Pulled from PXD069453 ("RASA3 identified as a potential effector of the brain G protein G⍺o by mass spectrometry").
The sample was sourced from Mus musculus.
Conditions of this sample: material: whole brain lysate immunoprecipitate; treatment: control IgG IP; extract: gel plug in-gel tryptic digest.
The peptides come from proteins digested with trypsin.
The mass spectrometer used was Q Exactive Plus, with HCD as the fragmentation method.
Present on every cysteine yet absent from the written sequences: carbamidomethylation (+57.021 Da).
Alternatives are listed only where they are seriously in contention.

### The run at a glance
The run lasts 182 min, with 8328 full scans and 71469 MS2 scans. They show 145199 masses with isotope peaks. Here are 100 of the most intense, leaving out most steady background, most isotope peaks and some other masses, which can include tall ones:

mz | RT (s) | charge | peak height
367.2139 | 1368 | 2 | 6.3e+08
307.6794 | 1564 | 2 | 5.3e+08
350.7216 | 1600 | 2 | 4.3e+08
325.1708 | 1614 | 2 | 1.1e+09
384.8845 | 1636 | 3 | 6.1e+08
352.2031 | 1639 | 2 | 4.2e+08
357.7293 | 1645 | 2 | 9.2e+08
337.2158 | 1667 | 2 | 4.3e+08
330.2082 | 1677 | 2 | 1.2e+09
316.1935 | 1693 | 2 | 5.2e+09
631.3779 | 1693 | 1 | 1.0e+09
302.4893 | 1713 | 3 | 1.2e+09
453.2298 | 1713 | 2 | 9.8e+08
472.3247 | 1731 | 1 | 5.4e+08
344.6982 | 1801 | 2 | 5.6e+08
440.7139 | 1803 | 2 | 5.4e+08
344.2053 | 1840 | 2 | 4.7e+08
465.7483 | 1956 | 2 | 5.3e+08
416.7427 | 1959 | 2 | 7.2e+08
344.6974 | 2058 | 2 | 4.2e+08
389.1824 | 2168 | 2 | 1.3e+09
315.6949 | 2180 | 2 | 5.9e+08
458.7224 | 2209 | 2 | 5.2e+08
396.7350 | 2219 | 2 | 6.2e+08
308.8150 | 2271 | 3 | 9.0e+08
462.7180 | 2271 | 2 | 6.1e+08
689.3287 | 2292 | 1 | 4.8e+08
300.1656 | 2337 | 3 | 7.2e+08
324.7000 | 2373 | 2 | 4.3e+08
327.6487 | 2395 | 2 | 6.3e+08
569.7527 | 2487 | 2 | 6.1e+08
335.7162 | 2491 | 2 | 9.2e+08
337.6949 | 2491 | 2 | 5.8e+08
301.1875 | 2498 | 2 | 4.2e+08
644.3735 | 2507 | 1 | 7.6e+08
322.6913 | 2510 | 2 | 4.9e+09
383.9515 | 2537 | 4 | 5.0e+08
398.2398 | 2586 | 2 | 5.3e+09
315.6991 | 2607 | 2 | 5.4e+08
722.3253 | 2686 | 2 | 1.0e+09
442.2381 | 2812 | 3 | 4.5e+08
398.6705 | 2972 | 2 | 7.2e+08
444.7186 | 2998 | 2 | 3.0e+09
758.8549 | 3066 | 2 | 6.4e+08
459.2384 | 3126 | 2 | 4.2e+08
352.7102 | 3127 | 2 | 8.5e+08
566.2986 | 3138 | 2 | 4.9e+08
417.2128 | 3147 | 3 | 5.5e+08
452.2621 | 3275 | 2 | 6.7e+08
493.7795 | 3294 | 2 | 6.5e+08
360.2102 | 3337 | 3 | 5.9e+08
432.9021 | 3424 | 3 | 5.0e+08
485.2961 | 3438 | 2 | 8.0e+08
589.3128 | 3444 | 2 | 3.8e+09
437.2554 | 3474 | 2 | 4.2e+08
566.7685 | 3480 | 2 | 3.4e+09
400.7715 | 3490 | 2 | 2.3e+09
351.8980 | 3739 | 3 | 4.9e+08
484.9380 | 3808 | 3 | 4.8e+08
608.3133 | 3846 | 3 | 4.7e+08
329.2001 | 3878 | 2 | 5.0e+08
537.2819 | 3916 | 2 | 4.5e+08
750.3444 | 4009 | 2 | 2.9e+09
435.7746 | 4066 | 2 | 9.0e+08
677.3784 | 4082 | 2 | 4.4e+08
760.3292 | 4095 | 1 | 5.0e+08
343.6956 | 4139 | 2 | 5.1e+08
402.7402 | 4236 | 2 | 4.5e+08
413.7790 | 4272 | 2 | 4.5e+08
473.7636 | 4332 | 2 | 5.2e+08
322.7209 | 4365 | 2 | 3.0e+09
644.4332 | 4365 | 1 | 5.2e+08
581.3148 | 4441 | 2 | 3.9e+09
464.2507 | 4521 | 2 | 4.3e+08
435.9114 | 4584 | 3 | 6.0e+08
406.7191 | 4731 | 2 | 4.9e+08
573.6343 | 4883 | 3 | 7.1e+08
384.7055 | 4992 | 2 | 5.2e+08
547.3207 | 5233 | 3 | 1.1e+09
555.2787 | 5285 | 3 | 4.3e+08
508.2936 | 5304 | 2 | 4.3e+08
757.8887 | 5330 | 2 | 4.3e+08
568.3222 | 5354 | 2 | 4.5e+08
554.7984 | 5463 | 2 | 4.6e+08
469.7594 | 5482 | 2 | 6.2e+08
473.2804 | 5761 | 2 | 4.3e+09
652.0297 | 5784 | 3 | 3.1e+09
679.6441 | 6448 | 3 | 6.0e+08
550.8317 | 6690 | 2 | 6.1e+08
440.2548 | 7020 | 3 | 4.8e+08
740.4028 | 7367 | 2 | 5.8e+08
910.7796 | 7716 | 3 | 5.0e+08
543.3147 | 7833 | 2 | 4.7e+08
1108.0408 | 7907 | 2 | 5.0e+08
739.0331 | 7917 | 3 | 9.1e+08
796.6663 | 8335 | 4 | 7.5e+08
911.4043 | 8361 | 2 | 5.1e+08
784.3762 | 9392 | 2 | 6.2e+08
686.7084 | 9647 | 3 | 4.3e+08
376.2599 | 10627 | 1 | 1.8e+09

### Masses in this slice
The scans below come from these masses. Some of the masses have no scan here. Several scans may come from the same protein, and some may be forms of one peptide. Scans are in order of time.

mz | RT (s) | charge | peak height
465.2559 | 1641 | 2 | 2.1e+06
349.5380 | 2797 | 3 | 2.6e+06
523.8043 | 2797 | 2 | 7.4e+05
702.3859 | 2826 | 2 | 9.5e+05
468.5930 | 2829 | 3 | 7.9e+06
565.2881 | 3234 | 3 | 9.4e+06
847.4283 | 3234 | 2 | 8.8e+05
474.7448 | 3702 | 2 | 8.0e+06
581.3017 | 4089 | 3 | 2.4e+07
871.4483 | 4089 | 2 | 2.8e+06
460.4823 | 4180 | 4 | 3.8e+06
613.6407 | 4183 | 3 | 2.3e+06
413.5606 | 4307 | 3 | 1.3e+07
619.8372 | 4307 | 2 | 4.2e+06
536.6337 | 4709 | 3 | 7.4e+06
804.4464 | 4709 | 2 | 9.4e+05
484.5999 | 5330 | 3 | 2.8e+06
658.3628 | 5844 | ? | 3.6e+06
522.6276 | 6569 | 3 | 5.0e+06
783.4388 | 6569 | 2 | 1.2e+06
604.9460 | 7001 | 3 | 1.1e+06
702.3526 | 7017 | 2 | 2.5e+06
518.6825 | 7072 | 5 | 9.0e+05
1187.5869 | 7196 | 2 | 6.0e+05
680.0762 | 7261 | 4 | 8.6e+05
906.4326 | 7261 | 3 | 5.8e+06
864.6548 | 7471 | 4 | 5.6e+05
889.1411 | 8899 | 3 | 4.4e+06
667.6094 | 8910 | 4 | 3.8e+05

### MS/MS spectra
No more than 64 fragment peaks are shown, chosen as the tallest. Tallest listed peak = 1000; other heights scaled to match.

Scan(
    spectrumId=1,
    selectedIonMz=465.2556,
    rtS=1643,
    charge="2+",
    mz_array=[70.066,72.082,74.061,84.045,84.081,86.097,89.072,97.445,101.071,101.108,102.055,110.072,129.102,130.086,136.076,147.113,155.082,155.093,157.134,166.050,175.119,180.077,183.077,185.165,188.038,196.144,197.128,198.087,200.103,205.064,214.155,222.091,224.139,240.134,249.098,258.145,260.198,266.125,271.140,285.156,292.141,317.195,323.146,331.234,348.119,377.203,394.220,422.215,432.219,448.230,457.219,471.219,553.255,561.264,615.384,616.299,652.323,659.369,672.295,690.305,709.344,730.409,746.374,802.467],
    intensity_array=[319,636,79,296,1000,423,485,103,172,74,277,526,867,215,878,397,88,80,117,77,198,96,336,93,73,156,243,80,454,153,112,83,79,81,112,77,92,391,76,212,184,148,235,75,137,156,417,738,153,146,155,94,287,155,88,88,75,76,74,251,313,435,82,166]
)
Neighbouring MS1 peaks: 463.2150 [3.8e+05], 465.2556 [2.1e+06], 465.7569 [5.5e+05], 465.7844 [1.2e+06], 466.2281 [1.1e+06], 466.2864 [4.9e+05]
First choice: AQAEQAALK (almost certain)
Protein: Plectin (Plec, Q9QXS1)
Peak assignments: 84.05 is E-H2O immonium, 84.08 is K-NH3 immonium, 86.10 is L/I immonium, 101.07 is Q immonium, 101.11 is K immonium, 102.06 is E immonium, 129.10 is y1-H2O, 130.09 is y1-NH3, 147.11 is y1, 183.08 is b2-NH3, 200.10 is b2, 260.20 is y2, 271.14 is b3, 331.23 is y3, 659.37 is y6, 730.41 is y7

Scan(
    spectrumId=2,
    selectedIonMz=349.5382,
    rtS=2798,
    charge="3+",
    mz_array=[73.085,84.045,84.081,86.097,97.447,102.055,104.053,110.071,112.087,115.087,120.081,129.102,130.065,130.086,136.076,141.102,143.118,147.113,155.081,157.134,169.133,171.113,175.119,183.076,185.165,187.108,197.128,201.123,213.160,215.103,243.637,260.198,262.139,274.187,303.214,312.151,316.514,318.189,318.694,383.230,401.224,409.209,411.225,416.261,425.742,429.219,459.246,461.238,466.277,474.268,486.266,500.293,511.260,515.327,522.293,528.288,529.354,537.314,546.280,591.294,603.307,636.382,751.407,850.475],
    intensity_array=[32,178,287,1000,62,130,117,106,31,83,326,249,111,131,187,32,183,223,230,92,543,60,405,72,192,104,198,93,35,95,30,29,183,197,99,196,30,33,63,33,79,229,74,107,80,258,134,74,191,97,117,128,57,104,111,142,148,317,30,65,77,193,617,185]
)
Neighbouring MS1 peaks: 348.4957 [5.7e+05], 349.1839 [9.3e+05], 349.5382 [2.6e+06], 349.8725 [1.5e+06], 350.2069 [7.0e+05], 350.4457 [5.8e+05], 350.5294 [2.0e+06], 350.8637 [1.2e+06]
First choice: VPVDVAYKR (almost certain)
Protein: Plectin (Plec, Q9QXS1)
Peak assignments: 84.08 is K-NH3 immonium, 112.09 is R-NH3 immonium, 136.08 is Y immonium, 169.13 is a2, 175.12 is y1, 197.13 is b2, 303.21 is y2, 316.51 is y8+++, 318.69 is y5++, 383.23 is a4, 411.23 is b4, 425.74 is y7++, 466.28 is y3, 474.27 is y8++, 537.31 is y4, 636.38 is y5, 751.41 is y6, 850.48 is y7

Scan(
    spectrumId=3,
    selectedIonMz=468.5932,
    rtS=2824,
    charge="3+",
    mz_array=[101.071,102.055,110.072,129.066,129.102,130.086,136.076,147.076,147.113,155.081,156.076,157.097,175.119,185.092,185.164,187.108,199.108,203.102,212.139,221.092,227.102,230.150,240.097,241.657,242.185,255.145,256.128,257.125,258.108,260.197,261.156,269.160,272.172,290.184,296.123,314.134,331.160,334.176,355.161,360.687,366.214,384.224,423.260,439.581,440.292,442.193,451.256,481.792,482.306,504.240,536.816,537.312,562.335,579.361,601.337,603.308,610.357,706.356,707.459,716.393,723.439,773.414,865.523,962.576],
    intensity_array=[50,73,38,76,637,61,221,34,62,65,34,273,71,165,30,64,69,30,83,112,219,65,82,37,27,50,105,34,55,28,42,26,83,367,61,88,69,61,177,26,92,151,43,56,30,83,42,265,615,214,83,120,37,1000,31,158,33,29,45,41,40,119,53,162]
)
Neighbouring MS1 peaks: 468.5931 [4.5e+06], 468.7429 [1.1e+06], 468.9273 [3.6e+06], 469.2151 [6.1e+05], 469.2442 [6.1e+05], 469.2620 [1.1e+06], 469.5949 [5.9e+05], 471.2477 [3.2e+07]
First choice: SPEQPGTKPPLPR (almost certain)
Protein: Capping protein inhibiting regulator of actin like (Cracdl, E9Q3M9)
Peak assignments: 101.07 is Q immonium, 102.06 is E immonium, 155.08 is int PG, 157.10 is a2, 175.12 is y1, 185.09 is b2, 199.11 is int PE-CO, 212.14 is int TK-H2O, 227.10 is int PE, 230.15 is int TK, 240.10 is int EQ-H2O, 241.66 is y4++, 255.15 is y2-NH3, 256.13 is int PGT, 258.11 is int EQ, 272.17 is y2, 290.18 is y5++, 296.12 is b3-H2O, 314.13 is b3, 355.16 is int PEQ, 384.22 is int PGTK, 439.58 is y12+++, 442.19 is b4, 481.79 is y9++, 482.31 is y4, 536.82 is y10-H2O++, 537.31 is y10-NH3++, 562.34 is y5-NH3, 579.36 is y5, 601.34 is y11-H2O++, 707.46 is y6, 865.52 is y8, 962.58 is y9

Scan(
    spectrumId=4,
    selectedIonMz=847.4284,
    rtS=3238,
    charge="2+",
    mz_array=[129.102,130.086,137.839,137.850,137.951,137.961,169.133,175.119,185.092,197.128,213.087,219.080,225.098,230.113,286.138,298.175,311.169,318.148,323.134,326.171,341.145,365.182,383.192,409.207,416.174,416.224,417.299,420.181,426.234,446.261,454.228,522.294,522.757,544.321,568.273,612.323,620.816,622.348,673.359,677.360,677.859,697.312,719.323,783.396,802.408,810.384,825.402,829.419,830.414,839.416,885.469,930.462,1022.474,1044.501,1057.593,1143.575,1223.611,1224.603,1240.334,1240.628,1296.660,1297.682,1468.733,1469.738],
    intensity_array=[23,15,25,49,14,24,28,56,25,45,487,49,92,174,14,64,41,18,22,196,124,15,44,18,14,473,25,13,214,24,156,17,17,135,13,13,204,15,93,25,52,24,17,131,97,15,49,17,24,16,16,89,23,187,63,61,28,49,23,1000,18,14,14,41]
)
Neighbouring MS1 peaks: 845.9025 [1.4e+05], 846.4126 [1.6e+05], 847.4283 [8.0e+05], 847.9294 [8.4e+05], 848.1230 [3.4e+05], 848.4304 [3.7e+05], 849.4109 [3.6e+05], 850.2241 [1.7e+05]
First choice: GAPDLPVNQEEKPGSR (almost certain)
Protein: Capping protein inhibiting regulator of actin like (Cracdl, E9Q3M9)
Peak assignments: 169.13 is int PV-CO, 175.12 is y1, 185.09 is int PD-CO, 197.13 is int PV, 213.09 is int PD, 311.17 is int PVN, 323.13 is b4-H2O, 326.17 is int PDL, 341.15 is b4, 416.22 is y4, 426.23 is a5, 454.23 is b5, 522.29 is int PDLPV, 522.76 is y9++, 544.32 is y5, 568.27 is int PVNQE, 620.82 is y11++, 673.36 is y6, 677.36 is y12++, 697.31 is int PVNQEE, 783.40 is y14++, 802.41 is y7, 930.46 is y8, 1044.50 is y9, 1143.58 is y10, 1223.61 is y11-NH3, 1240.63 is y11, 1468.73 is y13

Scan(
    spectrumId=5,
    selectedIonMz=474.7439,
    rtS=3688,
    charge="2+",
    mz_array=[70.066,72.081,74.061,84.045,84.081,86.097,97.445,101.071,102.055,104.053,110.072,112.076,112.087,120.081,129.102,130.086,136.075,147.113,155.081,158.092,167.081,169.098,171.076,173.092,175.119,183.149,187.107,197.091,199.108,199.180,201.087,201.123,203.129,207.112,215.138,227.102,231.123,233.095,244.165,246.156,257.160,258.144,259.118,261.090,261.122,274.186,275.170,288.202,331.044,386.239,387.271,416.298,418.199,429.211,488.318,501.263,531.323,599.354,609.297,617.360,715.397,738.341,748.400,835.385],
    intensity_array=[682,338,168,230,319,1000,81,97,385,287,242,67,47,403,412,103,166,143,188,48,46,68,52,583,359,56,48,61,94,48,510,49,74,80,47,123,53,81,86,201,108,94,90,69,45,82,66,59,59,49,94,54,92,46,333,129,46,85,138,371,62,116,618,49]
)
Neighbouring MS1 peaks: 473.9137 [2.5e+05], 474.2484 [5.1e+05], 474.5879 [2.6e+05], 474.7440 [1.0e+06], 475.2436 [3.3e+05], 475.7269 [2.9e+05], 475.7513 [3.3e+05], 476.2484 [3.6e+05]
First choice: AEMETLVR (almost certain)
Protein: Dihydropyrimidinase-related protein 5 (Dpysl5, Q9EQF6)
Peak assignments: 72.08 is V immonium, 74.06 is T immonium, 84.05 is E-H2O immonium, 86.10 is L/I immonium, 102.06 is E immonium, 104.05 is M immonium, 112.09 is R-NH3 immonium, 158.09 is y1-NH3, 173.09 is a2, 175.12 is y1, 201.09 is b2, 215.14 is int TL, 233.10 is int EM-CO, 257.16 is y2-NH3, 261.09 is int EM, 274.19 is y2, 387.27 is y3, 488.32 is y4, 599.35 is y5-H2O, 617.36 is y5, 748.40 is y6

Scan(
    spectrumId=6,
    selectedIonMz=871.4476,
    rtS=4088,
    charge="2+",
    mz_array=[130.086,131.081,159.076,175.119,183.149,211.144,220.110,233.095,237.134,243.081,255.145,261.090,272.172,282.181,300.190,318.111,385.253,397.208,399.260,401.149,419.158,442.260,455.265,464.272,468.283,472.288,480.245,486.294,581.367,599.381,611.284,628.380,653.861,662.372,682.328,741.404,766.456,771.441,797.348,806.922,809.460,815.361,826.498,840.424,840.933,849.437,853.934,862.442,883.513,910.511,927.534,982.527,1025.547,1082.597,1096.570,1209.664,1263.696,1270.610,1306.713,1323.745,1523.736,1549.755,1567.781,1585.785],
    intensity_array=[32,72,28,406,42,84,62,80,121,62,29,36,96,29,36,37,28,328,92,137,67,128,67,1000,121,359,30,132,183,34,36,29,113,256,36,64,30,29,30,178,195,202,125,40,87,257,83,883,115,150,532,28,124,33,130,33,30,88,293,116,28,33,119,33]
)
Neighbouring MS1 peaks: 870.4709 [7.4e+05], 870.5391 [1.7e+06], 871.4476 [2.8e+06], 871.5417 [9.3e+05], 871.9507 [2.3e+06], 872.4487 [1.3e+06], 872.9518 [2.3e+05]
First choice: EMGTPLADTPTRPVTR (almost certain)
Protein: Dihydropyrimidinase-related protein 5 (Dpysl5, Q9EQF6)
Peak assignments: 131.08 is int GT-CO, 159.08 is int GT, 175.12 is y1, 183.15 is int PL-CO, 211.14 is int PL, 233.10 is a2, 243.08 is b2-H2O, 261.09 is b2, 282.18 is int PLA, 318.11 is b3, 397.21 is int PLAD, 401.15 is b4-H2O, 419.16 is b4, 455.27 is y4-NH3, 464.27 is y8++, 472.29 is y4, 611.28 is b6-H2O, 628.38 is y5, 653.86 is y12-NH3++, 662.37 is y12++, 682.33 is b7-H2O, 741.40 is y14++, 797.35 is b8-H2O, 806.92 is y15++, 809.46 is y7-NH3, 815.36 is b8, 826.50 is y7, 862.44 is precursor-H2O++, 910.51 is y8-NH3, 927.53 is y8, 1025.55 is y9-NH3, 1096.57 is y10-NH3, 1209.66 is y11-NH3, 1270.61 is b12, 1306.71 is y12-NH3, 1323.75 is y12, 1549.76 is b15-H2O, 1567.78 is b15

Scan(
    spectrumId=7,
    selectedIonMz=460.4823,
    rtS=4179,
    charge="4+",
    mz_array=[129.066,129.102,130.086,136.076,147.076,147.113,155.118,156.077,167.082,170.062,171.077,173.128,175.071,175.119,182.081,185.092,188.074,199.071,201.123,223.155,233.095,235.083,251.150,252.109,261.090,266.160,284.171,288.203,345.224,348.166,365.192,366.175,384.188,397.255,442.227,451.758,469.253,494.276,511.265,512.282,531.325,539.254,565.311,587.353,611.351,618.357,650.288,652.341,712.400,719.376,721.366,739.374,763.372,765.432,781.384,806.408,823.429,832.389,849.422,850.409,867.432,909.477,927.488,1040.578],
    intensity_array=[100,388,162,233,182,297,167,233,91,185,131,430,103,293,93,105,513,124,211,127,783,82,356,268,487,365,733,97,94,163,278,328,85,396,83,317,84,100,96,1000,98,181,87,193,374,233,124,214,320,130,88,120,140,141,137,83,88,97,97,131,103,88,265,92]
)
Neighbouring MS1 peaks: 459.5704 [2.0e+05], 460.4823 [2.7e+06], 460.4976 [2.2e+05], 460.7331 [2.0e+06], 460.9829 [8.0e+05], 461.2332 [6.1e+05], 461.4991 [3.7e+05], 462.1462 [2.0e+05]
First choice: MESSINHISQTVDIHK (almost certain)
Protein: Abl interactor 2 (Abi2, P62484) (or a close relative)
Peak assignments: 129.10 is y1-H2O, 130.09 is y1-NH3, 147.11 is y1, 233.10 is a2, 261.09 is b2, 266.16 is y2-H2O, 284.17 is y2, 365.19 is int INH, 366.18 is int DIH, 397.26 is y3, 494.28 is y4-H2O, 512.28 is y4, 611.35 is y5, 712.40 is y6, 823.43 is y7-NH3, 909.48 is y8-H2O, 927.49 is y8, 1040.58 is y9

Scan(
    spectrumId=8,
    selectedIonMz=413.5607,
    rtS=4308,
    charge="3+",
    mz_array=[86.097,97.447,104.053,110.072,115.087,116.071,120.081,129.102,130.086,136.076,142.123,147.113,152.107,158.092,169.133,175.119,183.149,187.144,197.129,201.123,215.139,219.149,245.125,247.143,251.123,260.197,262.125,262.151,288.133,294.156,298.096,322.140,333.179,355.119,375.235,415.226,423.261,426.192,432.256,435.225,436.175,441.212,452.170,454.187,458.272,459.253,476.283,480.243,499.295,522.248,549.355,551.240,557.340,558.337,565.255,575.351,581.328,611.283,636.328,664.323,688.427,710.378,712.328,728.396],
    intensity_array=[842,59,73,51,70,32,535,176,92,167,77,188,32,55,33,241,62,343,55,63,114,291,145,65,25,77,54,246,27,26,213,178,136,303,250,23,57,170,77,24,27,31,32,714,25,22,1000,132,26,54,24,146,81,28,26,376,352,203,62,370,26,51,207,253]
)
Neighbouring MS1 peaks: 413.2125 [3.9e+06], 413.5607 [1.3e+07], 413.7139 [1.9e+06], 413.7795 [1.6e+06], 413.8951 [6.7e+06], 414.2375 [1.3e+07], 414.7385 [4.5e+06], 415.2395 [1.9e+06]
First choice: CHGVPLVTISR (almost certain)
Protein: Dihydropyrimidinase-related protein 5 (Dpysl5, Q9EQF6) (or a close relative)
Peak assignments: 86.10 is L/I immonium, 110.07 is H immonium, 158.09 is y1-NH3, 169.13 is int VP-CO, 175.12 is y1, 187.14 is int TI-CO, 197.13 is int VP, 201.12 is int VT, 215.14 is int TI, 245.13 is y2-NH3, 262.15 is y2, 294.16 is int HGV, 298.10 is b2, 355.12 is b3, 375.24 is y3, 426.19 is a4, 436.18 is b4-H2O, 454.19 is b4, 458.27 is y4-H2O, 459.25 is y4-NH3, 476.28 is y4, 551.24 is b5, 557.34 is y5-H2O, 575.35 is y5, 636.33 is a6, 664.32 is b6

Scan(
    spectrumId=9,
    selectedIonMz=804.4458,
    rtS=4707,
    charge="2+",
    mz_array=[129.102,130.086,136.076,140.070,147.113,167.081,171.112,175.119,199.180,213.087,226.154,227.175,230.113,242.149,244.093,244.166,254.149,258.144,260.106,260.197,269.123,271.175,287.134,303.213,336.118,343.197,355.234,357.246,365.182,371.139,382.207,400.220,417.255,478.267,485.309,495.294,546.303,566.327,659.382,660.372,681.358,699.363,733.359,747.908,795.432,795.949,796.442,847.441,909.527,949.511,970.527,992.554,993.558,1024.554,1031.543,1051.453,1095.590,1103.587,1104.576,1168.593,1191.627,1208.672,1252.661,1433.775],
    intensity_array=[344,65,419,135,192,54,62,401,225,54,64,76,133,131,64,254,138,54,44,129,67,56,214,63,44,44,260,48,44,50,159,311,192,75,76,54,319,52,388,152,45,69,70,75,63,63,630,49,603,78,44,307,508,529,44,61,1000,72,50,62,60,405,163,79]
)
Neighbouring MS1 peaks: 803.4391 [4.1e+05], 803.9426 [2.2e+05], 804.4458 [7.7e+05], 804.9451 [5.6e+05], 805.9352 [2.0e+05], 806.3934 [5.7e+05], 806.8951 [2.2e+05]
First choice: LGTQLADLHLENKR (almost certain)
Protein: Ketosamine-3-kinase (Fn3krp, Q8K274)
Peak assignments: 171.11 is b2, 175.12 is y1, 230.11 is int TQ, 242.15 is int QL, 244.09 is int EN, 244.17 is a3, 254.15 is b3-H2O, 269.12 is int GTQ-H2O, 287.13 is int GTQ, 303.21 is y2, 343.20 is int TQL, 382.21 is b4-H2O, 400.22 is b4, 417.26 is y3, 495.29 is b5-H2O, 546.30 is y4, 566.33 is b6-H2O, 659.38 is y5, 681.36 is b7-H2O, 699.36 is b7, 747.91 is y13++, 795.43 is precursor-H2O++, 796.44 is y6, 909.53 is y7, 949.51 is b9, 1024.55 is y8, 1095.59 is y9, 1191.63 is b11, 1208.67 is y10, 1433.78 is b13
Another precursor seems to contribute: TGVLAHLEEERDLK/2 at m/z 805.43, with 147.11 is y1, 258.14 is b3, 260.20 is y2, 660.37 is y5, 1031.54 is y8, 1168.59 is y9

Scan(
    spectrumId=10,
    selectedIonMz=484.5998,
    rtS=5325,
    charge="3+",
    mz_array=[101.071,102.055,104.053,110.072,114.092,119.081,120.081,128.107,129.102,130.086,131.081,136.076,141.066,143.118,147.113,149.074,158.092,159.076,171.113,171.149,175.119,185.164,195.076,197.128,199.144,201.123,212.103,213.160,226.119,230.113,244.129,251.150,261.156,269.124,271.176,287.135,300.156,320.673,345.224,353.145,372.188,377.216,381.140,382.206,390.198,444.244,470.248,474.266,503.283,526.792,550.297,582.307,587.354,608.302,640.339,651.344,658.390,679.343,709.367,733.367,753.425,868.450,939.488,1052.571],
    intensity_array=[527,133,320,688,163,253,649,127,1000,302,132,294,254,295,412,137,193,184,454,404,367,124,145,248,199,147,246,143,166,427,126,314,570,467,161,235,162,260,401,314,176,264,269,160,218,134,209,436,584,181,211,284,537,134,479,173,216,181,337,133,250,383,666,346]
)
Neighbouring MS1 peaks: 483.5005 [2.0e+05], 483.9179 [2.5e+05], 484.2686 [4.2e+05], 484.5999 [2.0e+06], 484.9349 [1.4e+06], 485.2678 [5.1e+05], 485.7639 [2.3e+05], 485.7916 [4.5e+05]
Against scan 9, the neutral mass is about 156.10 Da lighter. Recurring here: that scan's b2. Shifted by that mass: scan 9's y2 to 147.11 (y1 here), y3 to 261.16 (y2 here), y4 to 390.20 (y3 here), y5 to 503.28 (y4 here), y6 to 640.34 (y5 here).
First choice: LGTQLADLHLENK (almost certain)
Protein: Ketosamine-3-kinase (Fn3krp, Q8K274)
Peak assignments: 101.07 is Q immonium, 102.06 is E immonium, 110.07 is H immonium, 129.10 is y1-H2O, 130.09 is y1-NH3, 131.08 is y2++, 143.12 is a2, 147.11 is y1, 171.11 is b2, 244.13 is y2-NH3, 261.16 is y2, 269.12 is int GTQ-H2O, 287.14 is int GTQ, 300.16 is int LAD, 320.67 is y5++, 372.19 is y3-H2O, 377.22 is y6++, 382.21 is b4-H2O, 390.20 is y3, 470.25 is y8++, 503.28 is y4, 526.79 is y9++, 582.31 is y10-NH3++, 640.34 is y5, 753.43 is y6, 868.45 is y7, 939.49 is y8, 1052.57 is y9

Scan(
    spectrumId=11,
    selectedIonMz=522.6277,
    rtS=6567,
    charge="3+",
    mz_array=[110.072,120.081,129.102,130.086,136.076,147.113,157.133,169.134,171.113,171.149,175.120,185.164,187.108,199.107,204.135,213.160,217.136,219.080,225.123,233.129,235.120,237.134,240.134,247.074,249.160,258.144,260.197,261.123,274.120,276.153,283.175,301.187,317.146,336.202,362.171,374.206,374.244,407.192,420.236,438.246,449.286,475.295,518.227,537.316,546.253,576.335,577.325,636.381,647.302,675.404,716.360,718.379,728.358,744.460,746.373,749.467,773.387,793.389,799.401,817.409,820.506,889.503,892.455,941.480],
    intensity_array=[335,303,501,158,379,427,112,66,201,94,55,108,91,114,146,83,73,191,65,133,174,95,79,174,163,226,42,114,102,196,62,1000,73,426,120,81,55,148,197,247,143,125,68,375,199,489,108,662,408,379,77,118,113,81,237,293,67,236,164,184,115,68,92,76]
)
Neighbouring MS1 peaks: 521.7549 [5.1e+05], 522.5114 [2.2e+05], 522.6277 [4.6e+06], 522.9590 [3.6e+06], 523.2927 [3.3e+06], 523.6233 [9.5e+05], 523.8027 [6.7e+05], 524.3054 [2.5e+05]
First choice: TPYLGDVAIVVHPGK (almost certain)
Protein: Dihydropyrimidinase-related protein 5 (Dpysl5, Q9EQF6)
Peak assignments: 110.07 is H immonium, 129.10 is y1-H2O, 130.09 is y1-NH3, 136.08 is Y immonium, 147.11 is y1, 171.11 is a2, 185.16 is int IV-CO, 187.11 is y2-NH3, 199.11 is b2, 204.14 is y2, 213.16 is int IV, 233.13 is int PY-CO, 235.12 is int HP, 237.13 is int VH, 261.12 is int PY, 283.18 is y3-H2O, 301.19 is y3, 336.20 is int VVH, 362.17 is b3, 374.21 is int PYL, 420.24 is y4-H2O, 438.25 is y4, 449.29 is int IVVH, 537.32 is y5, 546.25 is int PYLGD, 636.38 is y6, 647.30 is b6, 718.38 is a7, 728.36 is b7-H2O, 746.37 is b7, 749.47 is y7, 799.40 is b8-H2O, 817.41 is b8, 820.51 is y8

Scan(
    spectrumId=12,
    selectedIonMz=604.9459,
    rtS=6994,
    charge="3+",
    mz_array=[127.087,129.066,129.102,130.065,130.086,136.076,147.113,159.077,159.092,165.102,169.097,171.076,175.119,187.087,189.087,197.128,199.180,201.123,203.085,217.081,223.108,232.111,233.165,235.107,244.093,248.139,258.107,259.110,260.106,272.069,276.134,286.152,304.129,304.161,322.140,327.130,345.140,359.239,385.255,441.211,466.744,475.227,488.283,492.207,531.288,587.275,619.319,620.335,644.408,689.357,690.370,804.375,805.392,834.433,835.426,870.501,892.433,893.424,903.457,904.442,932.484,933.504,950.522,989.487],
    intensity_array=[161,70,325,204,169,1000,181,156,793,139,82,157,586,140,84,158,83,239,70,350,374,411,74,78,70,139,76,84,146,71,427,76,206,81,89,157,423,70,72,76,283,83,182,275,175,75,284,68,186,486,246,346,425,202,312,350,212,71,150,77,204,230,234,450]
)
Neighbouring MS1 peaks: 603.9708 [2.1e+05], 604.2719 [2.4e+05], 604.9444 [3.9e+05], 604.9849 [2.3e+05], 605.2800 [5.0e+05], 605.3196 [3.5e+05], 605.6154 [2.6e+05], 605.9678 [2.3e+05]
First choice: ASYASTDQPSWMELAR (almost certain)
Protein: Capping protein inhibiting regulator of actin like (Cracdl, E9Q3M9)
Peak assignments: 136.08 is Y immonium, 159.08 is b2, 159.09 is W immonium, 175.12 is y1, 304.13 is b3-H2O, 322.14 is b3, 327.13 is int TDQ-H2O, 345.14 is int TDQ, 359.24 is y3, 488.28 is y4, 619.32 is y5, 892.43 is y7, 989.49 is y8

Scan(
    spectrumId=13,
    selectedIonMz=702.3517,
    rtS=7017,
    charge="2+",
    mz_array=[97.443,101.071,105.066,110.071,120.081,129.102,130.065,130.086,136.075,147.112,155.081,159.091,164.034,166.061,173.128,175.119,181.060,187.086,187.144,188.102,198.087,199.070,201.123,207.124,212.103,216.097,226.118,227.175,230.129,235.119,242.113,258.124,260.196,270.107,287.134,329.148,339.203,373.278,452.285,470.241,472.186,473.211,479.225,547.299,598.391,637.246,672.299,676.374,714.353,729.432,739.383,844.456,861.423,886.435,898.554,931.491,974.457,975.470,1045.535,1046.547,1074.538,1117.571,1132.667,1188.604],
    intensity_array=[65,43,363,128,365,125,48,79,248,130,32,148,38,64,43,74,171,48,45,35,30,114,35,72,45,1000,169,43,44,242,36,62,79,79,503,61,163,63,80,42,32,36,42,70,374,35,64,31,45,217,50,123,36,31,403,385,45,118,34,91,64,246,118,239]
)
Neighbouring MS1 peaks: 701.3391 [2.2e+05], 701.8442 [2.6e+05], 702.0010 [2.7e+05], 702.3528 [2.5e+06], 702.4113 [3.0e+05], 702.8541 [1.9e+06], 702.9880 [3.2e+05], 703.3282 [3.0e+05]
First choice: SQAWSDMPQIIK (almost certain)
Protein: Capping protein inhibiting regulator of actin like (Cracdl, E9Q3M9)
Peak assignments: 101.07 is Q immonium, 129.10 is y1-H2O, 130.09 is y1-NH3, 147.11 is y1, 159.09 is W immonium, 188.10 is a2, 198.09 is b2-H2O, 199.07 is b2-NH3, 216.10 is b2, 226.12 is int PQ, 227.18 is int II, 230.13 is int AW-CO, 258.12 is int AW, 260.20 is y2, 270.11 is b3-NH3, 287.13 is b3, 339.20 is int PQI, 373.28 is y3, 452.29 is int PQII, 470.24 is int MPQI, 472.19 is int DMPQ, 473.21 is b4, 598.39 is y5, 729.43 is y6, 844.46 is y7, 931.49 is y8, 1117.57 is y9, 1188.60 is y10

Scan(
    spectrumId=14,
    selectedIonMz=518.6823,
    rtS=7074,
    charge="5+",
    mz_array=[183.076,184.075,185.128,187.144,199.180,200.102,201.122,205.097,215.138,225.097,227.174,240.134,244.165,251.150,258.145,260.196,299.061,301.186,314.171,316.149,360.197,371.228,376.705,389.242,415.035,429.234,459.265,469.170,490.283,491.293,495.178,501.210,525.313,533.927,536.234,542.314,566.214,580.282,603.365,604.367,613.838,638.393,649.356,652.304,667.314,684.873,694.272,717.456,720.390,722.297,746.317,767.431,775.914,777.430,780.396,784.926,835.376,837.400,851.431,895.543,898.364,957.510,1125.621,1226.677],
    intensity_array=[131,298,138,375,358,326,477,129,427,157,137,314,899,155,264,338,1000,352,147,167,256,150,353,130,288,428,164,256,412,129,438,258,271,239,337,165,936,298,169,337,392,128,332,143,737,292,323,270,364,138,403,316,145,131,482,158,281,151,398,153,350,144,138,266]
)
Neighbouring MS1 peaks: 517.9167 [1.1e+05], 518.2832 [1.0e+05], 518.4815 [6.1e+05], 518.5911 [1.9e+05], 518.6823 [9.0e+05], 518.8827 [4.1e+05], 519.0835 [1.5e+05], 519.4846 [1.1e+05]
First choice: GISLSHQNLAQAAATTEKELHQLK isolated at M+1 (highly likely)
Protein: Capping protein inhibiting regulator of actin like (Cracdl, E9Q3M9)
Peak assignments: 240.13 is b3-H2O, 258.15 is b3, 260.20 is y2, 371.23 is b4, 525.31 is y4, 613.84 is y10++, 638.39 is y5, 649.36 is y11++, 684.87 is y12++, 720.39 is y13++, 767.43 is y6, 775.91 is y14-NH3++, 895.54 is y7, 1125.62 is y9, 1226.68 is y10

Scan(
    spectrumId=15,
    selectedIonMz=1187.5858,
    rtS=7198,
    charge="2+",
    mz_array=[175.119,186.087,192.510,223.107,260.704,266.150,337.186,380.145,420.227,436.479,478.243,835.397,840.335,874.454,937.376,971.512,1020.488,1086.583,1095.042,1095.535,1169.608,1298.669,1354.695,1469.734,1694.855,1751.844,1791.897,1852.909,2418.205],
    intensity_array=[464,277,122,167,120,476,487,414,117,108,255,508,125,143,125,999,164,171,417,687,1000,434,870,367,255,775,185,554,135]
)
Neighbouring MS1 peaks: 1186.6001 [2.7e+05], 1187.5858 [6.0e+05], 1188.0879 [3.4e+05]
First choice: GQPPAATGPGADGQPTPPWITMAR (highly likely)
Protein: Capping protein inhibiting regulator of actin like (Cracdl, E9Q3M9)
Peak assignments: 175.12 is y1, 186.09 is b2, 266.15 is int PPA, 337.19 is int PPAA, 478.24 is y4, 874.45 is y7, 971.51 is y8, 1020.49 is b12, 1095.04 is y22++, 1095.54 is y22++ iso1, 1169.61 is y10, 1354.70 is y12, 1469.73 is y13, 1694.86 is y16, 1751.84 is y17, 1852.91 is y18

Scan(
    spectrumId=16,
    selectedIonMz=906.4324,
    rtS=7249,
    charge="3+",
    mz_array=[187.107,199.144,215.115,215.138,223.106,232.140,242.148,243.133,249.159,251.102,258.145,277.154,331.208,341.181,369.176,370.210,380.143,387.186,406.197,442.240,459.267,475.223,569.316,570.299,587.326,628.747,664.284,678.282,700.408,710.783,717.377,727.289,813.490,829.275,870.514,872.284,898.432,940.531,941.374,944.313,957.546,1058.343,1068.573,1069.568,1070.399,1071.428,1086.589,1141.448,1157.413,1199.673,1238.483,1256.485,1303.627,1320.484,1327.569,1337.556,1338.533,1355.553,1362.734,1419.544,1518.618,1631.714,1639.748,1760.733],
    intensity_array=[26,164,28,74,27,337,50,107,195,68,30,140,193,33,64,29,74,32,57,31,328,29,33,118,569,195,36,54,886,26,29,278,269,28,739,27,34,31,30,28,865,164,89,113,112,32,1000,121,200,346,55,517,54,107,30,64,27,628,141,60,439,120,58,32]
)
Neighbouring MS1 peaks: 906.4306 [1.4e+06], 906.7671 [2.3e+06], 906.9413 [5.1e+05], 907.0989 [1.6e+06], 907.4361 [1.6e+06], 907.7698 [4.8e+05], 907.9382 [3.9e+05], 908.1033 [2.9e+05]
First choice: VVNDDCTHEADVYIESGIIQQVGR (almost certain)
Protein: Dihydropyrimidinase-related protein 5 (Dpysl5, Q9EQF6)
Peak assignments: 199.14 is b2, 215.12 is y2-NH3, 215.14 is int IE-CO, 232.14 is y2, 242.15 is int IQ, 243.13 is int IE, 249.16 is int YI-CO, 258.15 is int SGI, 277.15 is int YI, 331.21 is y3, 370.21 is int IQQ, 387.19 is int IESG, 406.20 is int YIE, 442.24 is y4-NH3, 459.27 is y4, 570.30 is y5-NH3, 587.33 is y5, 628.75 is b11++, 678.28 is b12++, 700.41 is y6, 813.49 is y7, 870.51 is y8, 941.37 is b8, 957.55 is y9, 1068.57 is y10-H2O, 1069.57 is y10-NH3, 1086.59 is y10, 1141.45 is b10, 1199.67 is y11, 1238.48 is b11-H2O, 1256.49 is b11, 1338.53 is b12-NH3, 1355.55 is b12, 1362.73 is y12, 1518.62 is b13, 1631.71 is b14, 1760.73 is b15

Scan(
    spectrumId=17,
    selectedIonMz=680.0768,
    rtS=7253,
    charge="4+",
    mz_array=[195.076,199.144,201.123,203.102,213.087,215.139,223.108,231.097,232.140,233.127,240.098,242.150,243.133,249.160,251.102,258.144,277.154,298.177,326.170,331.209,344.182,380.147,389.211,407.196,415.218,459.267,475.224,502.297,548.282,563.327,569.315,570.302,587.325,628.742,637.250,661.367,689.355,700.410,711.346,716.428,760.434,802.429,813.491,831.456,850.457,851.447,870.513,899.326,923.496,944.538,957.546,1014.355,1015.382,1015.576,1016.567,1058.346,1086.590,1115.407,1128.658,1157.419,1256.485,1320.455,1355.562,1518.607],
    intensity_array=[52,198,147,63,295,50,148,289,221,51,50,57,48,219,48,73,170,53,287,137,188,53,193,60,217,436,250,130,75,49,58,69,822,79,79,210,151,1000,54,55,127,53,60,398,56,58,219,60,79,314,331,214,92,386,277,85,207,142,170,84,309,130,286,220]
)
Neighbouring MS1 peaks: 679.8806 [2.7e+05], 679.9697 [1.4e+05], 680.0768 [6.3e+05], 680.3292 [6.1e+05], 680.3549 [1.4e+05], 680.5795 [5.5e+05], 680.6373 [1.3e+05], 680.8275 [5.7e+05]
The same neutral mass as scan 16, in a different charge state and at about the same time. Recurring here: that scan's y3, y4, y5, y6, y7, y8, y9 and y10.
First choice: VVNDDCTHEADVYIESGIIQQVGR (almost certain)
Protein: Dihydropyrimidinase-related protein 5 (Dpysl5, Q9EQF6)
Peak assignments: 199.14 is b2, 215.14 is int IE-CO, 232.14 is y2, 242.15 is int IQ, 243.13 is int IE, 249.16 is int YI-CO, 258.14 is int SGI, 277.15 is int YI, 331.21 is y3, 459.27 is y4, 570.30 is y5-NH3, 587.33 is y5, 628.74 is b11++, 700.41 is y6, 813.49 is y7, 870.51 is y8, 957.55 is y9, 1086.59 is y10, 1256.49 is b11, 1355.56 is b12, 1518.61 is b13

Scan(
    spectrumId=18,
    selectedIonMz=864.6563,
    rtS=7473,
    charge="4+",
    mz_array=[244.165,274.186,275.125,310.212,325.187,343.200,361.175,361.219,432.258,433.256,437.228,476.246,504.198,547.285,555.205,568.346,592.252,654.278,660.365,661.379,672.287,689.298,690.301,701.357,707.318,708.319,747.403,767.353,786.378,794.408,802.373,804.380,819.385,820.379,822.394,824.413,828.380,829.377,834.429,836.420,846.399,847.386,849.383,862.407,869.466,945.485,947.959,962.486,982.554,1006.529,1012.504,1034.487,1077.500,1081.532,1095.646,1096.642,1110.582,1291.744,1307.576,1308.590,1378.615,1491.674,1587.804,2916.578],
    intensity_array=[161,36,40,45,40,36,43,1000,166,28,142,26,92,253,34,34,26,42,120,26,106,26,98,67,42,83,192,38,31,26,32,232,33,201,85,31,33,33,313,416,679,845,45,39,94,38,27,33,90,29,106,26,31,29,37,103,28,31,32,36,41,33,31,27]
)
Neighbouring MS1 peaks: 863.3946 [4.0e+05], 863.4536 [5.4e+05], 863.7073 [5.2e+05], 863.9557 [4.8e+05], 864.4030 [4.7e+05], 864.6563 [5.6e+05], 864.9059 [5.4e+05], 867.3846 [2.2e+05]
First choice: QTLNSTWQGTDLMHNHVLADDDQSSLDSLGR isolated at M+1 (highly likely)
Protein: Rho guanine nucleotide exchange factor 7 (Arhgef7, Q9ES28)
Peak assignments: 325.19 is b3-H2O, 343.20 is b3, 432.26 is y4, 547.29 is y5, 654.28 is y12++, 660.37 is y6, 747.40 is y7, 834.43 is y8, 962.49 is y9, 1077.50 is y10, 1307.58 is y12, 1308.59 is y12 iso1, 1378.62 is y13, 1491.67 is y14

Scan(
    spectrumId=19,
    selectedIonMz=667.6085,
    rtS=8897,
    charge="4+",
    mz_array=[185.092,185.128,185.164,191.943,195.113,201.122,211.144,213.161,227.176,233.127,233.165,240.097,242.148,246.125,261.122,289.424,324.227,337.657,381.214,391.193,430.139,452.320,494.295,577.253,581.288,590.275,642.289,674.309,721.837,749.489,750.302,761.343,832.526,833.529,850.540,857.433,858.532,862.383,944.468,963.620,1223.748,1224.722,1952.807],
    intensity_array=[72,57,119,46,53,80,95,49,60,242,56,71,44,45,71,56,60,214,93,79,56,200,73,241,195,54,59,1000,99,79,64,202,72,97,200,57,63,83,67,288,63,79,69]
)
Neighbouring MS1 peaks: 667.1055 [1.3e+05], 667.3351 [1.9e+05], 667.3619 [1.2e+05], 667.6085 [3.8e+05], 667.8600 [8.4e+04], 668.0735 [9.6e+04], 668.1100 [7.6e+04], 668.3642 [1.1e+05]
First choice: KPLLPSLTLPYPPTGLDTSPGESER isolated at M+2 (highly likely)
Protein: Capping protein inhibiting regulator of actin like (Cracdl, E9Q3M9)
Peak assignments: 185.09 is int PS, 195.11 is int PP, 201.12 is int SL, 211.14 is int PL, 227.18 is int LL, 233.13 is int PY-CO, 261.12 is int PY, 324.23 is int PLL, 337.66 is y6++, 391.19 is y3, 452.32 is b4, 577.25 is y5, 581.29 is int PPTGLD, 674.31 is y6, 721.84 is y14++, 749.49 is b7, 761.34 is y7, 832.53 is b8-H2O, 833.53 is b8-H2O iso1, 850.54 is b8, 862.38 is y8, 963.62 is b9, 1223.75 is b11

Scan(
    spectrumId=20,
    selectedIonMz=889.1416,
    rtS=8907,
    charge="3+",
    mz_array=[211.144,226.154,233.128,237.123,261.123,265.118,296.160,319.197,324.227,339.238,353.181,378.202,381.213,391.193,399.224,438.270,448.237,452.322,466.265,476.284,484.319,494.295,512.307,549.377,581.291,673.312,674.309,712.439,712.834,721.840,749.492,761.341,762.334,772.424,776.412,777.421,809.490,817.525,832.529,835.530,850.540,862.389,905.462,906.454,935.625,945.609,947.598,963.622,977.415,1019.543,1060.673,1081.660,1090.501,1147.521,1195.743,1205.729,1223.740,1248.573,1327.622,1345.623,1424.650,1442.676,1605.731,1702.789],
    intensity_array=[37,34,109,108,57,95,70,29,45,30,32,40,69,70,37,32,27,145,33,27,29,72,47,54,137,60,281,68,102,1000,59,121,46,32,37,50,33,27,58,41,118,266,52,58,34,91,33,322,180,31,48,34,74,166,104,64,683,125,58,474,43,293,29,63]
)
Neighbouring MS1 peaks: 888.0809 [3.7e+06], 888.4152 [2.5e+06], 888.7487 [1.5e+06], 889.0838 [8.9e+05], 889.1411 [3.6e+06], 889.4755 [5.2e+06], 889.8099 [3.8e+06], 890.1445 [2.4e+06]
First choice: KPLLPSLTLPYPPTGLDTSPGESER (almost certain)
Protein: Capping protein inhibiting regulator of actin like (Cracdl, E9Q3M9)
Peak assignments: 211.14 is int PL, 226.15 is b2, 233.13 is int PY-CO, 261.12 is int PY, 296.16 is int PPT, 324.23 is int PLL, 339.24 is b3, 353.18 is int PPTG, 391.19 is y3, 399.22 is int PSLT, 452.32 is b4, 466.27 is int PPTGL, 512.31 is int PSLTL, 549.38 is b5, 581.29 is int PPTGLD, 673.31 is y13++, 674.31 is y6, 712.83 is y14-H2O++, 721.84 is y14++, 749.49 is b7, 761.34 is y7, 832.53 is b8-H2O, 850.54 is b8, 862.39 is y8, 935.63 is a9, 945.61 is b9-H2O, 963.62 is b9, 977.42 is y9, 1060.67 is b10, 1090.50 is y10, 1147.52 is y11, 1195.74 is a11, 1205.73 is b11-H2O, 1223.74 is b11, 1248.57 is y12, 1327.62 is y13-H2O, 1345.62 is y13, 1424.65 is y14-H2O, 1442.68 is y14, 1605.73 is y15, 1702.79 is y16

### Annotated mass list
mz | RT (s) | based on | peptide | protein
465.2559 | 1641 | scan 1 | AQAEQAALK | Plec
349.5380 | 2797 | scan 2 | VPVDVAYKR | Plec
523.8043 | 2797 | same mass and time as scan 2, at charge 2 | VPVDVAYKR | Plec
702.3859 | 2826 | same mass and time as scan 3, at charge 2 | SPEQPGTKPPLPR | Cracdl
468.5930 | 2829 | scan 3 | SPEQPGTKPPLPR | Cracdl
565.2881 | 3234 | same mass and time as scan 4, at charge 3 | GAPDLPVNQEEKPGSR | Cracdl
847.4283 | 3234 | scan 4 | GAPDLPVNQEEKPGSR | Cracdl
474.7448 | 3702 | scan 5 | AEMETLVR | Dpysl5
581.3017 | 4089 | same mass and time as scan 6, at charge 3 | EMGTPLADTPTRPVTR | Dpysl5
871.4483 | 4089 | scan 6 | EMGTPLADTPTRPVTR | Dpysl5
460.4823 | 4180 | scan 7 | MESSINHISQTVDIHK | Abi2 (or a close relative)
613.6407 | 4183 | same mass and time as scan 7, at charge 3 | MESSINHISQTVDIHK | Abi2 (or a close relative)
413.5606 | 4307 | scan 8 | CHGVPLVTISR | Dpysl5 (or a close relative)
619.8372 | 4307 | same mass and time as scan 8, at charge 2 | CHGVPLVTISR | Dpysl5 (or a close relative)
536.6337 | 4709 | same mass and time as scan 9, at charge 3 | LGTQLADLHLENKR | Fn3krp
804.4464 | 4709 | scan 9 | LGTQLADLHLENKR | Fn3krp
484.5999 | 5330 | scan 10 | LGTQLADLHLENK | Fn3krp
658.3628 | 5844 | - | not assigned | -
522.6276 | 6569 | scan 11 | TPYLGDVAIVVHPGK | Dpysl5
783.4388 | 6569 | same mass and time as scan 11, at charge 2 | TPYLGDVAIVVHPGK | Dpysl5
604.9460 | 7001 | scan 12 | ASYASTDQPSWMELAR | Cracdl
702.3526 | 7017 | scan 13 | SQAWSDMPQIIK | Cracdl
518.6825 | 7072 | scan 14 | GISLSHQNLAQAAATTEKELHQLK isolated at M+1 | Cracdl
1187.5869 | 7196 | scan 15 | GQPPAATGPGADGQPTPPWITMAR | Cracdl
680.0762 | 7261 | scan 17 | VVNDDCTHEADVYIESGIIQQVGR | Dpysl5
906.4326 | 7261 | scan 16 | VVNDDCTHEADVYIESGIIQQVGR | Dpysl5
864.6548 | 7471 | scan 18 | QTLNSTWQGTDLMHNHVLADDDQSSLDSLGR isolated at M+1 | Arhgef7
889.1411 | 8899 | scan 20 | KPLLPSLTLPYPPTGLDTSPGESER | Cracdl
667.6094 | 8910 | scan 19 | KPLLPSLTLPYPPTGLDTSPGESER isolated at M+2 | Cracdl

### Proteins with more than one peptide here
- Scans 1 and 2: 2 peptides of Plectin (Plec, Q9QXS1). These scans cover residues 2295-2303 and 2968-2976 of its 4691 residues.
- Scans 3, 4, 12, 13, 14, 15, 19 and 20: 7 peptides of Capping protein inhibiting regulator of actin like (Cracdl, E9Q3M9). These scans cover residues 961-998, 1021-1044, 1049-1064, 1121-1144, 1146-1161 and 1164-1175 of its 1175 residues.
- Scans 5, 6, 8, 11, 16 and 17: 5 peptides of Dihydropyrimidinase-related protein 5 (Dpysl5, Q9EQF6). These scans cover residues 17-40, 143-150, 432-442, 490-504 and 506-521 of its 564 residues. 1 of the peptides could also come from a close relative.
- Scans 9 and 10: 2 peptides of Ketosamine-3-kinase (Fn3krp, Q8K274). These scans cover residues 103-116 of its 309 residues.